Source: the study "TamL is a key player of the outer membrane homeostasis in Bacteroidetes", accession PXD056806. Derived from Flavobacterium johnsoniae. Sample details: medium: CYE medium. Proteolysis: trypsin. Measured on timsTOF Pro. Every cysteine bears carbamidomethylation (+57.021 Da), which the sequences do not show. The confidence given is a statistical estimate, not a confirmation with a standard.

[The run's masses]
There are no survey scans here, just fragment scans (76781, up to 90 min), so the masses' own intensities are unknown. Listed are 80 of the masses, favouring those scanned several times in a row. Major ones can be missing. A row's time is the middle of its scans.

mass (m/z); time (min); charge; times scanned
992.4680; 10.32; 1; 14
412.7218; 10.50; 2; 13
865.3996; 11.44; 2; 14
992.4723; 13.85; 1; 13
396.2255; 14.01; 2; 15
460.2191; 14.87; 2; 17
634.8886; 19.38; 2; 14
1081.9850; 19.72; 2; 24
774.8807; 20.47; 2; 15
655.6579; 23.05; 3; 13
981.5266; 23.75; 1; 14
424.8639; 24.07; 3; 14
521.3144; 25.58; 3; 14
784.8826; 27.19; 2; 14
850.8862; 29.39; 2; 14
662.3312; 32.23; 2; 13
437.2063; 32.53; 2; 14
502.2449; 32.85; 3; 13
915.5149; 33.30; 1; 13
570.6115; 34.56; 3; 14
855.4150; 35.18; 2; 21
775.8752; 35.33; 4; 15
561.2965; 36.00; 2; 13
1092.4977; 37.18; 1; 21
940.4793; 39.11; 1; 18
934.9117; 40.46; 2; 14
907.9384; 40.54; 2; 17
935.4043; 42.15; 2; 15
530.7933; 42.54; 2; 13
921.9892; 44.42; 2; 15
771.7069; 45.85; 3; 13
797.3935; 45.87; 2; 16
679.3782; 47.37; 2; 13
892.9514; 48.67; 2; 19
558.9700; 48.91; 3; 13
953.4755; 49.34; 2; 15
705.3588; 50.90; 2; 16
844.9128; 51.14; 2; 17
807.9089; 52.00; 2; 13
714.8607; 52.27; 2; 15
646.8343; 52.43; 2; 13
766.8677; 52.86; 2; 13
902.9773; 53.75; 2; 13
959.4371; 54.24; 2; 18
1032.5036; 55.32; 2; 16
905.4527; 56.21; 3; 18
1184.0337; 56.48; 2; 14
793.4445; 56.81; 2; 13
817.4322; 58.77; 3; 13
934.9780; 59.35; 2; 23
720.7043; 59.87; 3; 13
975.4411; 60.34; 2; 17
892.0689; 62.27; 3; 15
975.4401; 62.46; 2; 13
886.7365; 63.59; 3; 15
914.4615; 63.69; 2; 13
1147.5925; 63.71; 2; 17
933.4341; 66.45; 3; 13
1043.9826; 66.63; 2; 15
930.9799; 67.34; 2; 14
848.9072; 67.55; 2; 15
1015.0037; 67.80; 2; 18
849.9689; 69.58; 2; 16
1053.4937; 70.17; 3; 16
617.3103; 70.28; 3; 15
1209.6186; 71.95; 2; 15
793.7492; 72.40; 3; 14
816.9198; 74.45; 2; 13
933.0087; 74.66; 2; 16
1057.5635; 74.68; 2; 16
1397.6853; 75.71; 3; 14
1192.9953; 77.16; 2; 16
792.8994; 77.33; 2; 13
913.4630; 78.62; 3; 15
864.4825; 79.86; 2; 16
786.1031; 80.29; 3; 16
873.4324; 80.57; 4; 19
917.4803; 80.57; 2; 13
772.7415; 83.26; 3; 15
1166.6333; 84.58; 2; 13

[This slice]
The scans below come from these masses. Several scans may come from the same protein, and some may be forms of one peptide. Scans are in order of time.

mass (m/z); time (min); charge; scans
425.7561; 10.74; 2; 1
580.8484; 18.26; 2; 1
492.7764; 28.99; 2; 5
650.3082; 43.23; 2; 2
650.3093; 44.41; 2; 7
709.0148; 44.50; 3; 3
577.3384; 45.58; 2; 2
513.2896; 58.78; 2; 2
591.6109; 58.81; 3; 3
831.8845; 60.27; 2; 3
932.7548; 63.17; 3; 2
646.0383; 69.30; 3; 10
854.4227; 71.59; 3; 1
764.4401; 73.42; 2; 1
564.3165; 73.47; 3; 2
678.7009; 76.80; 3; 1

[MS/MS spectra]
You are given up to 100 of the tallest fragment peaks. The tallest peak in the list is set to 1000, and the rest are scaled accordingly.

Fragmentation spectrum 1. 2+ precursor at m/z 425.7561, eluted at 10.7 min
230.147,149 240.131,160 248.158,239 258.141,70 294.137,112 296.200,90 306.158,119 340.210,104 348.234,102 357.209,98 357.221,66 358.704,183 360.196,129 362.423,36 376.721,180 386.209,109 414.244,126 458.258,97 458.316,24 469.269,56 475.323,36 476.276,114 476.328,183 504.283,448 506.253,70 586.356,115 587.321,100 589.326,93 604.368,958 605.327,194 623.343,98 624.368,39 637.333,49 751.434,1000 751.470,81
Rank 1: VFEKVTK, probability 90%; alternatively VFKISEK, probability 5%
Another sequence also explains some of the peaks.
Protein: TonB-dependent receptor (Fjoh_4785, A5FAJ0)
Fragment assignments for the first candidate: y2-H2O+ at 230.147, y2+ at 248.158, int. EKVT at 458.258, y4+ at 475.323, b4+ at 504.283, y5-H2O+ at 586.356, y5+ at 604.368, y6+ at 751.434

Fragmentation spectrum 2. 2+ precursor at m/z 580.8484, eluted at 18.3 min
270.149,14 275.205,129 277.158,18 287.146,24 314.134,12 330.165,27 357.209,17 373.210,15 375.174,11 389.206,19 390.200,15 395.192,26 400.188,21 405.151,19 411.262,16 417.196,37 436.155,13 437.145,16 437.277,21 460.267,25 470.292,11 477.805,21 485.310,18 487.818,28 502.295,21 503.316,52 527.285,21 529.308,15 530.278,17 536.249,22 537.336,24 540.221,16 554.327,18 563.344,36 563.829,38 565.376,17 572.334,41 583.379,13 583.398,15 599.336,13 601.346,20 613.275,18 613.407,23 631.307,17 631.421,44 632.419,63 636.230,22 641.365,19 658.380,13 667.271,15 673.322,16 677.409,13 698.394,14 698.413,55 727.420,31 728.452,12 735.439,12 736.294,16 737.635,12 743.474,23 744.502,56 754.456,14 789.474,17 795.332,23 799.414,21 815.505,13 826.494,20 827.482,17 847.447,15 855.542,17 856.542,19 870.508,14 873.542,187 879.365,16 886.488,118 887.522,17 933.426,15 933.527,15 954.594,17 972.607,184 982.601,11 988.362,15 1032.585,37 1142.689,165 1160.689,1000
Rank 1: STVEIKLDKK, probability 99%
Protein: TonB-dependent receptor (Fjoh_4785, A5FAJ0)
Fragment assignments: b3-H2O+ at 270.149, y2+ at 275.205, int. TVE at 330.165, y3-NH3+ at 373.210, a4+ at 389.206, b4+ at 417.196, y7++ at 437.277, y8-H2O++ at 477.805, y4-H2O+ at 485.310, y4+ at 503.316, b5+ at 530.278, y9++ at 537.336, parent-NH3++ at 572.334, y5-H2O+ at 613.407, y5+ at 631.421, b6+ at 658.380, y6+ at 744.502, y7-H2O+ at 855.542, y7-H2O+ isotope at 856.542, y7+ at 873.542, b8+ at 886.488, y8-H2O+ at 954.594, y8+ at 972.607, parent+ at 1160.689

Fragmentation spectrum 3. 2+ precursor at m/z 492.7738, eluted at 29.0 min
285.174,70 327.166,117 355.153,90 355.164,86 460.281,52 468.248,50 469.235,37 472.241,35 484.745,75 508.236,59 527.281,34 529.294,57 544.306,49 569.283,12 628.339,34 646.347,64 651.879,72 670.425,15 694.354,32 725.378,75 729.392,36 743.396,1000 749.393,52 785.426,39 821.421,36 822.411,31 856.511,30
Rank 1: QLPADAIEK, probability 90%
Protein: TonB-dependent receptor (Fjoh_4785, A5FAJ0)
Fragment assignments: int. PADA at 355.164, y4+ at 460.281, int. PADAI at 468.248, b5-NH3+ at 508.236, y6-H2O+ at 628.339, y6+ at 646.347, y7-H2O+ at 725.378, y7+ at 743.396

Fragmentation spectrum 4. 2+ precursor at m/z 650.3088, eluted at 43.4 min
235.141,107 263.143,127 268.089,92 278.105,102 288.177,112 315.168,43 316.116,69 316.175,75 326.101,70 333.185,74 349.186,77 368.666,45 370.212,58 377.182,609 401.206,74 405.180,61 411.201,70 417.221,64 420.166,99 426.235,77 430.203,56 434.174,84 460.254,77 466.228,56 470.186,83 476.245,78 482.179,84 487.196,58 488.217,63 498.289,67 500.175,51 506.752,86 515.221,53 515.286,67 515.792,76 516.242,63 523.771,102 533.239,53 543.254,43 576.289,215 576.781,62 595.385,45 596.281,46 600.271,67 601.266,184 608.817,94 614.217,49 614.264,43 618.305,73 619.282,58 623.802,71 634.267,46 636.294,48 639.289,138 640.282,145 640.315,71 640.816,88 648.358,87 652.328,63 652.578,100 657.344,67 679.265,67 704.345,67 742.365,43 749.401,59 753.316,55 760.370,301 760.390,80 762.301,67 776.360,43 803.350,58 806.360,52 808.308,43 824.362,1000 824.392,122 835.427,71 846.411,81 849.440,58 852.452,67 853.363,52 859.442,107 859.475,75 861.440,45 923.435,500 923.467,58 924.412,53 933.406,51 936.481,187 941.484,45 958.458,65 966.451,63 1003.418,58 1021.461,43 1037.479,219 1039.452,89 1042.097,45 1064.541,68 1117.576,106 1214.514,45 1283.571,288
Rank 1: VYNVGQDMM(+15.99)VK, probability 50%; alternatively VYNVGQDM(+15.99)MVK, probability 45%
Localization is not certain.
Protein: TonB-dependent receptor (Fjoh_4785, A5FAJ0)
Fragment assignments for the first candidate: a2+ at 235.141, b2+ at 263.143, a3+ at 349.186, b3+ at 377.182, b4+ at 476.245, b5-NH3+ at 516.242, y5+ at 639.289, y7-CH4SO+ at 760.370, b7+ at 776.360, y7-H2O+ at 806.360, y7+ at 824.362, y8-CH4SO+ at 859.442, y8+ at 923.435, y9+ at 1037.479

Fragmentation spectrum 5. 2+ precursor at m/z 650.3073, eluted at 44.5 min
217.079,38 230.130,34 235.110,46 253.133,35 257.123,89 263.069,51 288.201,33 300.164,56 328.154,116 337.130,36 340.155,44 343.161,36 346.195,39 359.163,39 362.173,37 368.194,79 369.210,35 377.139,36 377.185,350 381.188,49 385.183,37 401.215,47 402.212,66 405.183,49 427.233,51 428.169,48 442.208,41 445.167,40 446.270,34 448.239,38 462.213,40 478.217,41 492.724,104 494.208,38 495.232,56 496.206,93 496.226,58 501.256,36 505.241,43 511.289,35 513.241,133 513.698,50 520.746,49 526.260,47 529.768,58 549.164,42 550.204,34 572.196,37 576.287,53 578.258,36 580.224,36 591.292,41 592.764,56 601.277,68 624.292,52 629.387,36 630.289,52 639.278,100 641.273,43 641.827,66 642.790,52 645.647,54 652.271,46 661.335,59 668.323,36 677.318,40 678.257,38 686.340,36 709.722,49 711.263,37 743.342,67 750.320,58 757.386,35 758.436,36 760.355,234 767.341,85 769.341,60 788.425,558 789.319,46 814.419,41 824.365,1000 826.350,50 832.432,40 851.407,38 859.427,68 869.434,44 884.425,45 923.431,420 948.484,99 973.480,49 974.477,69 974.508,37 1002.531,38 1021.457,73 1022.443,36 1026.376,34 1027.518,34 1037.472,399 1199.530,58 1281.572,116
Rank 1: VYNVGQDM(+15.99)MVK, probability 55%; alternatively VYNVGQDMM(+15.99)VK, probability 45%
Localization is not certain.
Protein: TonB-dependent receptor (Fjoh_4785, A5FAJ0)
Fragment assignments for the first candidate: b3+ at 377.185, y8++ at 462.213, y5+ at 639.278, b6+ at 661.335, y6-NH3+ at 750.320, y6+ at 767.341, y7+ at 824.365, y8-CH4SO+ at 859.427, y8+ at 923.431, y9-CH4SO+ at 973.480, y9+ at 1037.472

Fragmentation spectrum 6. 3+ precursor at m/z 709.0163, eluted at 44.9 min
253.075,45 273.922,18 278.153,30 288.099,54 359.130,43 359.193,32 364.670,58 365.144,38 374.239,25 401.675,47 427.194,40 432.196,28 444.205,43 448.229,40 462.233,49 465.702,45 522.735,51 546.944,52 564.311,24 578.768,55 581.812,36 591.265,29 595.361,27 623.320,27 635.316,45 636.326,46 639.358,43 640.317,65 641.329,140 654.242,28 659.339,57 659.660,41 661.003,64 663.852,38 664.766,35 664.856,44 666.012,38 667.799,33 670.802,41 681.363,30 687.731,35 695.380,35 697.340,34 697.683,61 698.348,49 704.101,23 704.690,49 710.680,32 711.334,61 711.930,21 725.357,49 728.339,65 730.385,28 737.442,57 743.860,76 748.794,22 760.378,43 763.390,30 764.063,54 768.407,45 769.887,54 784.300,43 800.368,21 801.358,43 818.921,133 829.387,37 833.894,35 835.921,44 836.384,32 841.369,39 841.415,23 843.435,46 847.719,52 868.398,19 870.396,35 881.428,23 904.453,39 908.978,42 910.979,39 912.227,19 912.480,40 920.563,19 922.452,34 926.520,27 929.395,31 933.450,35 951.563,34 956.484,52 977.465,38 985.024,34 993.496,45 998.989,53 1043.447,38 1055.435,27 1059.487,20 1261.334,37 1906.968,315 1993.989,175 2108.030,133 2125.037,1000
Rank 1: MSSALTHILKNECPVCHK, probability 99%
Protein: DUF983 domain-containing protein (SAMN05444388_101178, A0A1M6RKD0)
Fragment assignments: b3-H2O+ at 288.099, b7++ at 364.670, y3+ at 444.205, y16+++ at 636.326, y5+ at 640.317, b7+ at 728.339, y6+ at 800.368, b8+ at 841.415, y7+ at 929.395, y8+ at 1043.447, y16+ at 1906.968, y17+ at 1993.989, parent+ at 2125.037

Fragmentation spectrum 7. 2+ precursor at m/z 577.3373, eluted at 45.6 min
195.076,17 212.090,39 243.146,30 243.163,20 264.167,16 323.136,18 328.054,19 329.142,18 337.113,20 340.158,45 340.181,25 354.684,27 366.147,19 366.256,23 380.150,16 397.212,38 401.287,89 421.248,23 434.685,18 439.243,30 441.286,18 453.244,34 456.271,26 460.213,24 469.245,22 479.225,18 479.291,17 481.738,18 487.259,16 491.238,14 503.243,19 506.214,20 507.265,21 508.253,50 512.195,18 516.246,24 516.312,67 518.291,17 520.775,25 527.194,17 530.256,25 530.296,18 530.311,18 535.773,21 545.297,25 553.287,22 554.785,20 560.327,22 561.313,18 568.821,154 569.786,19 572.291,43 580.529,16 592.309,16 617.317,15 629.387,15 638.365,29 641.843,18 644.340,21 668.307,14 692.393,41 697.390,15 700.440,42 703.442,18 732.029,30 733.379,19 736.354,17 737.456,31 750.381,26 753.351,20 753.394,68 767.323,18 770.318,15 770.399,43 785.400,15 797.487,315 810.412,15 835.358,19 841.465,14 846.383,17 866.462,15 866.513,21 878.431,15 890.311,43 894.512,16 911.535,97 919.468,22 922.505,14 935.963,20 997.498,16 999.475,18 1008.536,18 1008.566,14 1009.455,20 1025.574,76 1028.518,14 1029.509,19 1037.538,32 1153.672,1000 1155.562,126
Rank 1: KNNPALDILR, probability 99%
Protein: Carboxypeptidase-like regulatory domain-containing protein (Fjoh_1476, A5FJW3)
Fragment assignments: b2+ at 243.146, b3-NH3+ at 340.158, int. PALD at 397.212, y3+ at 401.287, y8++ at 456.271, b5-H2O+ at 507.265, b5-NH3+ at 508.253, y4+ at 516.312, parent-NH3++ at 568.821, b6+ at 638.365, y6+ at 700.440, b7-NH3+ at 736.354, b7+ at 753.394, y7+ at 797.487, b8+ at 866.462, y8-NH3+ at 894.512, y8+ at 911.535, y9-NH3+ at 1008.536, y9+ at 1025.574, parent+ at 1153.672

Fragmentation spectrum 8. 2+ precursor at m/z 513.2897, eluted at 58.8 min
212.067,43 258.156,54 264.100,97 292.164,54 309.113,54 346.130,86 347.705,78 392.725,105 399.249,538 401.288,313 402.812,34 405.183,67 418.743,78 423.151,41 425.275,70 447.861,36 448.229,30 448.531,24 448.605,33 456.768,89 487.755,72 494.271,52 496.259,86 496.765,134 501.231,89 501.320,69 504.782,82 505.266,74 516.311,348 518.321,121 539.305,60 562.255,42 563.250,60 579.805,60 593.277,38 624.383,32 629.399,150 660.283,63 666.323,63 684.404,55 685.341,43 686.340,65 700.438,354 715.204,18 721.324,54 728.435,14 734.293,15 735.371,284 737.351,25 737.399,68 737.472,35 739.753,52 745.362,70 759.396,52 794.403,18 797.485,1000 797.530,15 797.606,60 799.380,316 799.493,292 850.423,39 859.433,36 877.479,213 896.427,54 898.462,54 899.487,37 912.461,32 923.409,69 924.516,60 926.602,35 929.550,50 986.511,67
Against scan 7, this peptide measures about 128.10 Da lighter. Shared peaks include that scan's y3+, y4+, y6+ and y7+.
Rank 1: NNPALDILR, probability 99%
Protein: Carboxypeptidase-like regulatory domain-containing protein (Fjoh_1476, A5FJW3)
Fragment assignments: b2-NH3+ at 212.067, b3-NH3+ at 309.113, y7++ at 399.249, y3+ at 401.288, parent-NH3++ at 504.782, y4+ at 516.311, y5+ at 629.399, y6+ at 700.438, y7+ at 797.485

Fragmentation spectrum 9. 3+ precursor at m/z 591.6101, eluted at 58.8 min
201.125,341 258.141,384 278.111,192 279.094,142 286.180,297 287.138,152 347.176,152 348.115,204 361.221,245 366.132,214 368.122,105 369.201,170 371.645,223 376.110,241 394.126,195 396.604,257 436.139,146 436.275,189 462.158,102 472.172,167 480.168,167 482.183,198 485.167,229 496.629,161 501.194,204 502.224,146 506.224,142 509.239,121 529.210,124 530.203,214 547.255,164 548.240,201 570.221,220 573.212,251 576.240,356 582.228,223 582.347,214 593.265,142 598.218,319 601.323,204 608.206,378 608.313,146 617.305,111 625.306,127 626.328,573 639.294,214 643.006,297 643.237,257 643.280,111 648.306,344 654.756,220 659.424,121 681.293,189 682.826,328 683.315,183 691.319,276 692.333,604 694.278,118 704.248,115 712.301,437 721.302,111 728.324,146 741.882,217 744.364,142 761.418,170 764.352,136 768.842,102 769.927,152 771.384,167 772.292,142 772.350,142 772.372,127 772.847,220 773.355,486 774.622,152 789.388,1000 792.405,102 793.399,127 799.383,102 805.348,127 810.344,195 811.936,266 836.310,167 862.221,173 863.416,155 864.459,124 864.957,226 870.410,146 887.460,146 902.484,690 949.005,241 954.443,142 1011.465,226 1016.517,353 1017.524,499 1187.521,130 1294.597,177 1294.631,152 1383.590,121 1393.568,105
Rank 1: DLYSDYNIYDNHLK, probability 99%
Protein: Carboxypeptidase-like regulatory domain-containing protein (Fjoh_1476, A5FJW3)
Fragment assignments: a2+ at 201.125, int. YSD at 366.132, int. DYNI at 506.224, int. YDNH at 530.203, b5-H2O+ at 576.240, y5-H2O+ at 608.313, y5+ at 626.328, y10-NH3++ at 639.294, y11++ at 691.319, y12-NH3++ at 764.352, y6-H2O+ at 771.384, y6-NH3+ at 772.372, y12++ at 772.847, y6+ at 789.388, b13-NH3++ at 805.348, y7+ at 902.484, y8+ at 1016.517, y10+ at 1294.597

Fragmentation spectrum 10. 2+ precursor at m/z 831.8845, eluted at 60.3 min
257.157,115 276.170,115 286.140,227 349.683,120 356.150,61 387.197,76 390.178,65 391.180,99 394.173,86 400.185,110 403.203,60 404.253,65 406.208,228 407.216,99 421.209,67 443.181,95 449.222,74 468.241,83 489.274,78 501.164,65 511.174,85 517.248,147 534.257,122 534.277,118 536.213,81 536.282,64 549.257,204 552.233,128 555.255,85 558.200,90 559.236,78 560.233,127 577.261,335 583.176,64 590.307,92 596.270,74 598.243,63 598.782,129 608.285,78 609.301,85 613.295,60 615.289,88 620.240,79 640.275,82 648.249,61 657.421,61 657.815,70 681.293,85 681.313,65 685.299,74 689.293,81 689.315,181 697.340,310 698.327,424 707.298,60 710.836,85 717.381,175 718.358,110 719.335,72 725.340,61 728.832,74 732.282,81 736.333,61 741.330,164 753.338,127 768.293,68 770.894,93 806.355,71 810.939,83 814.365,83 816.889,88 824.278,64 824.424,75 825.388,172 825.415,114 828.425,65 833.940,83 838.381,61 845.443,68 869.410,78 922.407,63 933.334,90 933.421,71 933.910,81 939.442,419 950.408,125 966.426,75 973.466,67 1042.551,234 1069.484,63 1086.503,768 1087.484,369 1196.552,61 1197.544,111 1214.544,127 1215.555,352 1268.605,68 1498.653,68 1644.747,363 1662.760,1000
Rank 1: N(+0.98)GLYQFNQYQMQK, probability 95%
Protein: Carboxypeptidase-like regulatory domain-containing protein (Fjoh_1476, A5FJW3)
Fragment assignments: b3+ at 286.140, int. QFN at 390.178, y3+ at 406.208, y4-NH3+ at 517.248, y4+ at 534.277, b5-NH3+ at 560.233, b5+ at 577.261, y10++ at 689.315, y5+ at 697.340, b6-NH3+ at 707.298, y6+ at 825.388, b7+ at 838.381, y7-NH3+ at 922.407, y7+ at 939.442, b8+ at 966.426, y8-NH3+ at 1069.484, y8+ at 1086.503, y9-NH3+ at 1197.544, y9+ at 1214.544, b12-H2O+ at 1498.653, parent+ at 1662.760

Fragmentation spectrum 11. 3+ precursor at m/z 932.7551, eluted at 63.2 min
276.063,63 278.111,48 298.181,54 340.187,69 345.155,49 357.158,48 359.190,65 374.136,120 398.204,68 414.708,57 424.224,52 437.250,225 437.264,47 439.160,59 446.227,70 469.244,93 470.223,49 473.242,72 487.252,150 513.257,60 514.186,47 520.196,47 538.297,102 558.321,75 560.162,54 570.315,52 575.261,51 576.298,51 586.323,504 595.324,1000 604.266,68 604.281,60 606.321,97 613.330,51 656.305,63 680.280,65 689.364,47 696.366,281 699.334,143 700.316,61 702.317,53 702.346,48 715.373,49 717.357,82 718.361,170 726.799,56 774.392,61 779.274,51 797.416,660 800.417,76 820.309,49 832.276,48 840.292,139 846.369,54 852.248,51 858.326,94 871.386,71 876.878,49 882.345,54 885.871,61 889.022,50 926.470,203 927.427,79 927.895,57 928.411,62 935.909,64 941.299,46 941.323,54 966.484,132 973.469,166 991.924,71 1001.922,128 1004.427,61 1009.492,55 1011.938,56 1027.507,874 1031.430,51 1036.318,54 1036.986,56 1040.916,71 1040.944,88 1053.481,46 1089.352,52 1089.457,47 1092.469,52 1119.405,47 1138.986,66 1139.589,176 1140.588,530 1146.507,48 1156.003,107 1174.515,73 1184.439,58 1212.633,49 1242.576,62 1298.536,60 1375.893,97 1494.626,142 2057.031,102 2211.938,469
Rank 1: LSNTAVMGDYNGSDCALTETTGTYVR, probability 99%
Protein: Lipocalin-like domain-containing protein (SAMN05444388_102407, A0A1M5J6U0)
Fragment assignments: int. DC at 276.063, b4-H2O+ at 398.204, y3+ at 437.250, b5-H2O+ at 469.244, b5-NH3+ at 470.223, b5+ at 487.252, y4+ at 538.297, b6+ at 586.323, y5+ at 595.324, y11++ at 606.321, a7+ at 689.364, y6+ at 696.366, b7+ at 717.357, b8+ at 774.392, y7+ at 797.416, b9-H2O+ at 871.386, y8+ at 926.470, y9-H2O+ at 1009.492, y18++ at 1011.938, y9+ at 1027.507, y19-H2O++ at 1031.430, y10+ at 1140.588, y21-H2O++ at 1146.507

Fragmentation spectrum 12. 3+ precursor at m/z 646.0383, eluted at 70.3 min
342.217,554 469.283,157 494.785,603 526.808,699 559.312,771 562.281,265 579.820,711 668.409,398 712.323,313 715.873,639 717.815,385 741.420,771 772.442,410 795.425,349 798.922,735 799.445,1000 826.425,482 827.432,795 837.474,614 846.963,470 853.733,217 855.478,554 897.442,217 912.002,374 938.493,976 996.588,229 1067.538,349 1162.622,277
Rank 1: ILIDGRPSQAINVAEALR, probability 90%
Protein: TonB-dependent receptor (Fjoh_4785, A5FAJ0)
Fragment assignments: y3-NH3+ at 342.217, y5+ at 559.312, b6+ at 668.409, y14++ at 741.420, y7+ at 772.442, y15++ at 798.922, y16-NH3++ at 846.963, y16++ at 855.478, y17++ at 912.002

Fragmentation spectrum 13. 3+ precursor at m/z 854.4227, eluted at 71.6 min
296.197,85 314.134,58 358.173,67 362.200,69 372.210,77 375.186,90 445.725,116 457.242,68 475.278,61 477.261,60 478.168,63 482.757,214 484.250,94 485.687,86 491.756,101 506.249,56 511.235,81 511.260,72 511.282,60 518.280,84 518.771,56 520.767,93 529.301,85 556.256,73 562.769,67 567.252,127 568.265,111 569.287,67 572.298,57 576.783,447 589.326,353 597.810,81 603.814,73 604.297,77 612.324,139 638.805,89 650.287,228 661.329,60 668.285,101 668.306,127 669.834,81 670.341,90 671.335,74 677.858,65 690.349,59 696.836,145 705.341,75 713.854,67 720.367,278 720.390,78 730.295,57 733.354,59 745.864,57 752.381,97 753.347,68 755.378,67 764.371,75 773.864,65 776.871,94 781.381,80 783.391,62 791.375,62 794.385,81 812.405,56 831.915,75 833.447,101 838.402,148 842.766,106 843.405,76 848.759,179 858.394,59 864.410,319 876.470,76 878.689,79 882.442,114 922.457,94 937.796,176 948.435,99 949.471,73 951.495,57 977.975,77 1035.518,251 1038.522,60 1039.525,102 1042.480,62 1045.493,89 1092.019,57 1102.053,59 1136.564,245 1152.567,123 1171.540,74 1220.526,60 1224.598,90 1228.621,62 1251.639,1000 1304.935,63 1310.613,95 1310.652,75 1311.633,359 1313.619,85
Rank 1: SHNDLTITVGNVSSTSDIMNLTNK, probability 99%
Protein: Lipocalin-like domain-containing protein (SAMN05444388_102407, A0A1M5J6U0)
Fragment assignments: int. GNVS at 358.173, y3+ at 362.200, int. VSST at 375.186, b10-NH3++ at 511.260, b5+ at 567.252, b11-NH3++ at 568.265, y5-NH3+ at 572.298, b11++ at 576.783, y5+ at 589.326, b6-H2O+ at 650.287, b13-NH3++ at 661.329, b6+ at 668.306, b13++ at 669.834, b13++ isotope at 670.341, y13-NH3++ at 696.836, y13++ at 705.341, y6+ at 720.367, b7-NH3+ at 764.371, b7+ at 781.381, y16-NH3++ at 831.915, y7+ at 833.447, parent-NH3+++ at 848.759, b8-H2O+ at 864.410, b8+ at 882.442, b19-H2O++ at 977.975, y9+ at 1035.518, b10+ at 1038.522, b21-NH3++ at 1092.019, y10+ at 1136.564, b11+ at 1152.567, y23-H2O++ at 1228.621, b12+ at 1251.639, y12+ at 1310.613

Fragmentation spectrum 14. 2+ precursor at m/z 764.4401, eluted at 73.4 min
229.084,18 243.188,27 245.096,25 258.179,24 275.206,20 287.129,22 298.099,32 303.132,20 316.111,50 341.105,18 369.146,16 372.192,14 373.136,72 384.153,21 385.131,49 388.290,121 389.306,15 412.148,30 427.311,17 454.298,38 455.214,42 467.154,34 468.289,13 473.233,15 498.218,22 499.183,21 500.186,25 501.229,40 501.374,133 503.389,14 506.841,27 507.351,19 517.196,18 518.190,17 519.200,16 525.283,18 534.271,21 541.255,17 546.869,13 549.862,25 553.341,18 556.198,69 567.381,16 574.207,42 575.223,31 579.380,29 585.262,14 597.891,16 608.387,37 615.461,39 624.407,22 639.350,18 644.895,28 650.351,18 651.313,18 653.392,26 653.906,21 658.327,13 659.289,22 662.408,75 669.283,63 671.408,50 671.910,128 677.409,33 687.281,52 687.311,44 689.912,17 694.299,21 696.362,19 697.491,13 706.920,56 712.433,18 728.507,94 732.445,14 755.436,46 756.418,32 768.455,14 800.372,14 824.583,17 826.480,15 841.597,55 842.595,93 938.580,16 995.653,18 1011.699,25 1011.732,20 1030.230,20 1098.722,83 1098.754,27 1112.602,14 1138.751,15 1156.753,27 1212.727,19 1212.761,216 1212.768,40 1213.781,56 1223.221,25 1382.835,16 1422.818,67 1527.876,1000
Rank 1: DAEGGSGIINIILKK, probability 99%
Protein: TonB-dependent receptor (Fjoh_4785, A5FAJ0)
Fragment assignments: y2-NH3+ at 258.179, y2+ at 275.206, b3-H2O+ at 298.099, b3+ at 316.111, b4+ at 373.136, y3+ at 388.290, b5-H2O+ at 412.148, int. IINI at 454.298, b6-H2O+ at 499.183, y4+ at 501.374, b6+ at 517.196, y10++ at 549.862, b7-H2O+ at 556.198, b7+ at 574.207, y12-H2O++ at 597.891, y13-H2O++ at 662.408, b8-H2O+ at 669.283, y13++ at 671.408, b8+ at 687.281, y14++ at 706.920, y6+ at 728.507, parent-H2O++ at 755.436, b9+ at 800.372, y7+ at 841.597, y9+ at 1011.699, y10+ at 1098.722, y12+ at 1212.768, y12+ isotope at 1213.781, parent+ at 1527.876

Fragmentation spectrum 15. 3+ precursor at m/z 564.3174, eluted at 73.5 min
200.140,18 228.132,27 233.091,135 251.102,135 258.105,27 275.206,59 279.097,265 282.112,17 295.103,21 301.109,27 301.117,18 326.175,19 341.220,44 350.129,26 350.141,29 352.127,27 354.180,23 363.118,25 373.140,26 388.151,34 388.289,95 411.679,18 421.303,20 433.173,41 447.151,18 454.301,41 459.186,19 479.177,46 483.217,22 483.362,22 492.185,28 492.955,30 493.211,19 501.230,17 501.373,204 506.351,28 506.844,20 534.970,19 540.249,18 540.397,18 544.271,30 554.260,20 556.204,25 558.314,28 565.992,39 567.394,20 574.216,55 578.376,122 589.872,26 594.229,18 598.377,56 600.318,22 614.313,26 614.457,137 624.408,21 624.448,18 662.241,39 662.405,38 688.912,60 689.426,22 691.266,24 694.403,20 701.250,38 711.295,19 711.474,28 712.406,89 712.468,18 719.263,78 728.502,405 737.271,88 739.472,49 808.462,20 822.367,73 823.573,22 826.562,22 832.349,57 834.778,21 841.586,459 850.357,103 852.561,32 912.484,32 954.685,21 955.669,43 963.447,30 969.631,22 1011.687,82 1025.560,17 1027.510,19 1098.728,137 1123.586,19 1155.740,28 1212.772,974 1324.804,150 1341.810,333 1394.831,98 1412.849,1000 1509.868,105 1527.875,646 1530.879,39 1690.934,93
Relative to scan 14, the neutral mass is about 163.06 Da heavier. Recurring here: that scan's y2+, y3+, y4+, y6+, y7+, y9+, y10+ and y12+. Moved by the same mass: that scan's b3+ to 479.177 (b4+ here), b7+ to 737.271 (b8+ here), b8+ to 850.357 (b9+ here), b9+ to 963.447 (b10+ here).
Rank 1: YDAEGGSGIINIILKK, probability 99%
Protein: TonB-dependent receptor (Fjoh_4785, A5FAJ0)
Fragment assignments: int. IN-CO at 200.140, int. IN at 228.132, a2+ at 251.102, y2+ at 275.206, b2+ at 279.097, int. IIN at 341.220, b3+ at 350.129, y3+ at 388.289, y7++ at 421.303, int. IINI at 454.301, b4+ at 479.177, y4-H2O+ at 483.362, y4+ at 501.373, y9++ at 506.351, parent-H2O+++ at 558.314, y11++ at 578.376, y12-NH3++ at 598.377, y5+ at 614.457, b7-H2O+ at 662.241, y13-H2O++ at 662.405, y6-NH3+ at 711.474, b8-H2O+ at 719.263, y6+ at 728.502, b8+ at 737.271, a9+ at 822.367, b9-H2O+ at 832.349, y7+ at 841.586, b9+ at 850.357, y8+ at 954.685, b10+ at 963.447, y9+ at 1011.687, y10+ at 1098.728, y11+ at 1155.740, y12+ at 1212.772, y13-NH3+ at 1324.804, y13+ at 1341.810, y14-H2O+ at 1394.831, y14+ at 1412.849, y15-H2O+ at 1509.868, y15+ at 1527.875, parent+ at 1690.934

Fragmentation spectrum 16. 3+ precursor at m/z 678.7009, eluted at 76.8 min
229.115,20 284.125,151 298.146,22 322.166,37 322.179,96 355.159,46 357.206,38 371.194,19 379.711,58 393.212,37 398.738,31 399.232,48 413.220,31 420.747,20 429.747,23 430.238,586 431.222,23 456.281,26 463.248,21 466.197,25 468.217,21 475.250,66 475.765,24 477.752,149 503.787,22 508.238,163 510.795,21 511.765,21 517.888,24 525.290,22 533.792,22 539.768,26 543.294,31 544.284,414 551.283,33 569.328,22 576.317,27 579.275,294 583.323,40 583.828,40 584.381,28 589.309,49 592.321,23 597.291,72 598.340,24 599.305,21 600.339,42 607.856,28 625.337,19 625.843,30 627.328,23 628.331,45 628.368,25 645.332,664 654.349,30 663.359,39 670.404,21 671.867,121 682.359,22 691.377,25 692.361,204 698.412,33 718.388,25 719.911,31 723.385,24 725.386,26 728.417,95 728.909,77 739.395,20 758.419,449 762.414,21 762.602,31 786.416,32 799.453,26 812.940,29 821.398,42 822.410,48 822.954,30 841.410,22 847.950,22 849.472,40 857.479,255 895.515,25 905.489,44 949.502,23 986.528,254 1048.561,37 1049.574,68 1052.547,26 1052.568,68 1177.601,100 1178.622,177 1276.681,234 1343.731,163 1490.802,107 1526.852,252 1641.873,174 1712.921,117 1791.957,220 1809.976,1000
Rank 1: (-17.03)-QLPADAIEKVEVITNPSAR, probability 99%
Protein: TonB-dependent receptor (Fjoh_4785, A5FAJ0)
Fragment assignments: int. PAD at 284.125, b3+ at 322.179, int. PADA at 355.159, y7-NH3++ at 371.194, y7++ at 379.711, b4+ at 393.212, y4-NH3+ at 413.220, y4+ at 430.238, int. KVEV at 456.281, b9++ at 475.250, b5+ at 508.238, y10++ at 543.294, y5+ at 544.284, a6+ at 551.283, b6+ at 579.275, b11++ at 589.309, int. PADAIE at 597.291, y11-H2O++ at 598.340, y6-H2O+ at 627.328, y6+ at 645.332, y12-NH3++ at 663.359, y12++ at 671.867, b7+ at 692.361, y13-NH3++ at 719.911, y13++ at 728.417, y7+ at 758.419, y15-NH3++ at 812.940, b8+ at 821.398, y16-H2O++ at 847.950, y8+ at 857.479, y17++ at 905.489, b9+ at 949.502, y9+ at 986.528, b10+ at 1048.561, b11+ at 1177.601, b12+ at 1276.681, b14+ at 1490.802, y14+ at 1526.852, y15+ at 1641.873, y16+ at 1712.921, y17-H2O+ at 1791.957, y17+ at 1809.976

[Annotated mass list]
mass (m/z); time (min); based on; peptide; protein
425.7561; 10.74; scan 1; VFEKVTK; TonB-dependent receptor (A5FAJ0)
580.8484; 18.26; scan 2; STVEIKLDKK; TonB-dependent receptor (A5FAJ0)
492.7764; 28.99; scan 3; QLPADAIEK; TonB-dependent receptor (A5FAJ0)
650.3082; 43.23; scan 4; VYNVGQDMM(+15.99)VK (site uncertain); TonB-dependent receptor (A5FAJ0)
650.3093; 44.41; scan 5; VYNVGQDM(+15.99)MVK (site uncertain); TonB-dependent receptor (A5FAJ0)
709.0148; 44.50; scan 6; MSSALTHILKNECPVCHK; DUF983 domain-containing protein (A0A1M6RKD0)
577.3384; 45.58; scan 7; KNNPALDILR; Carboxypeptidase-like regulatory domain-containing protein (A5FJW3)
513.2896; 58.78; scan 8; NNPALDILR; Carboxypeptidase-like regulatory domain-containing protein (A5FJW3)
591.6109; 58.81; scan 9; DLYSDYNIYDNHLK; Carboxypeptidase-like regulatory domain-containing protein (A5FJW3)
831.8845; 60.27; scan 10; N(+0.98)GLYQFNQYQMQK; Carboxypeptidase-like regulatory domain-containing protein (A5FJW3)
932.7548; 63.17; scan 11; LSNTAVMGDYNGSDCALTETTGTYVR; Lipocalin-like domain-containing protein (A0A1M5J6U0)
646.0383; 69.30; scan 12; ILIDGRPSQAINVAEALR; TonB-dependent receptor (A5FAJ0)
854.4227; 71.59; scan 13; SHNDLTITVGNVSSTSDIMNLTNK; Lipocalin-like domain-containing protein (A0A1M5J6U0)
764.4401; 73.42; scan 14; DAEGGSGIINIILKK; TonB-dependent receptor (A5FAJ0)
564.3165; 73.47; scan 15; YDAEGGSGIINIILKK; TonB-dependent receptor (A5FAJ0)
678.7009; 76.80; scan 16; (-17.03)-QLPADAIEKVEVITNPSAR; TonB-dependent receptor (A5FAJ0)

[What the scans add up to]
- Scans 1, 2, 3, 4, 5, 12, 14, 15 and 16: 8 peptides of TonB-dependent receptor (Fjoh_4785, A5FAJ0). These scans cover residues 37-43, 129-149 and 181-233 of its 822 residues.
- Scans 7, 8, 9 and 10: 4 peptides of Carboxypeptidase-like regulatory domain-containing protein (Fjoh_1476, A5FJW3). These scans cover residues 123-132, 141-153 and 239-252 of its 841 residues.
- Scans 11 and 13: 2 peptides of Lipocalin-like domain-containing protein (SAMN05444388_102407, A0A1M5J6U0). These scans cover residues 72-121 of its 138 residues.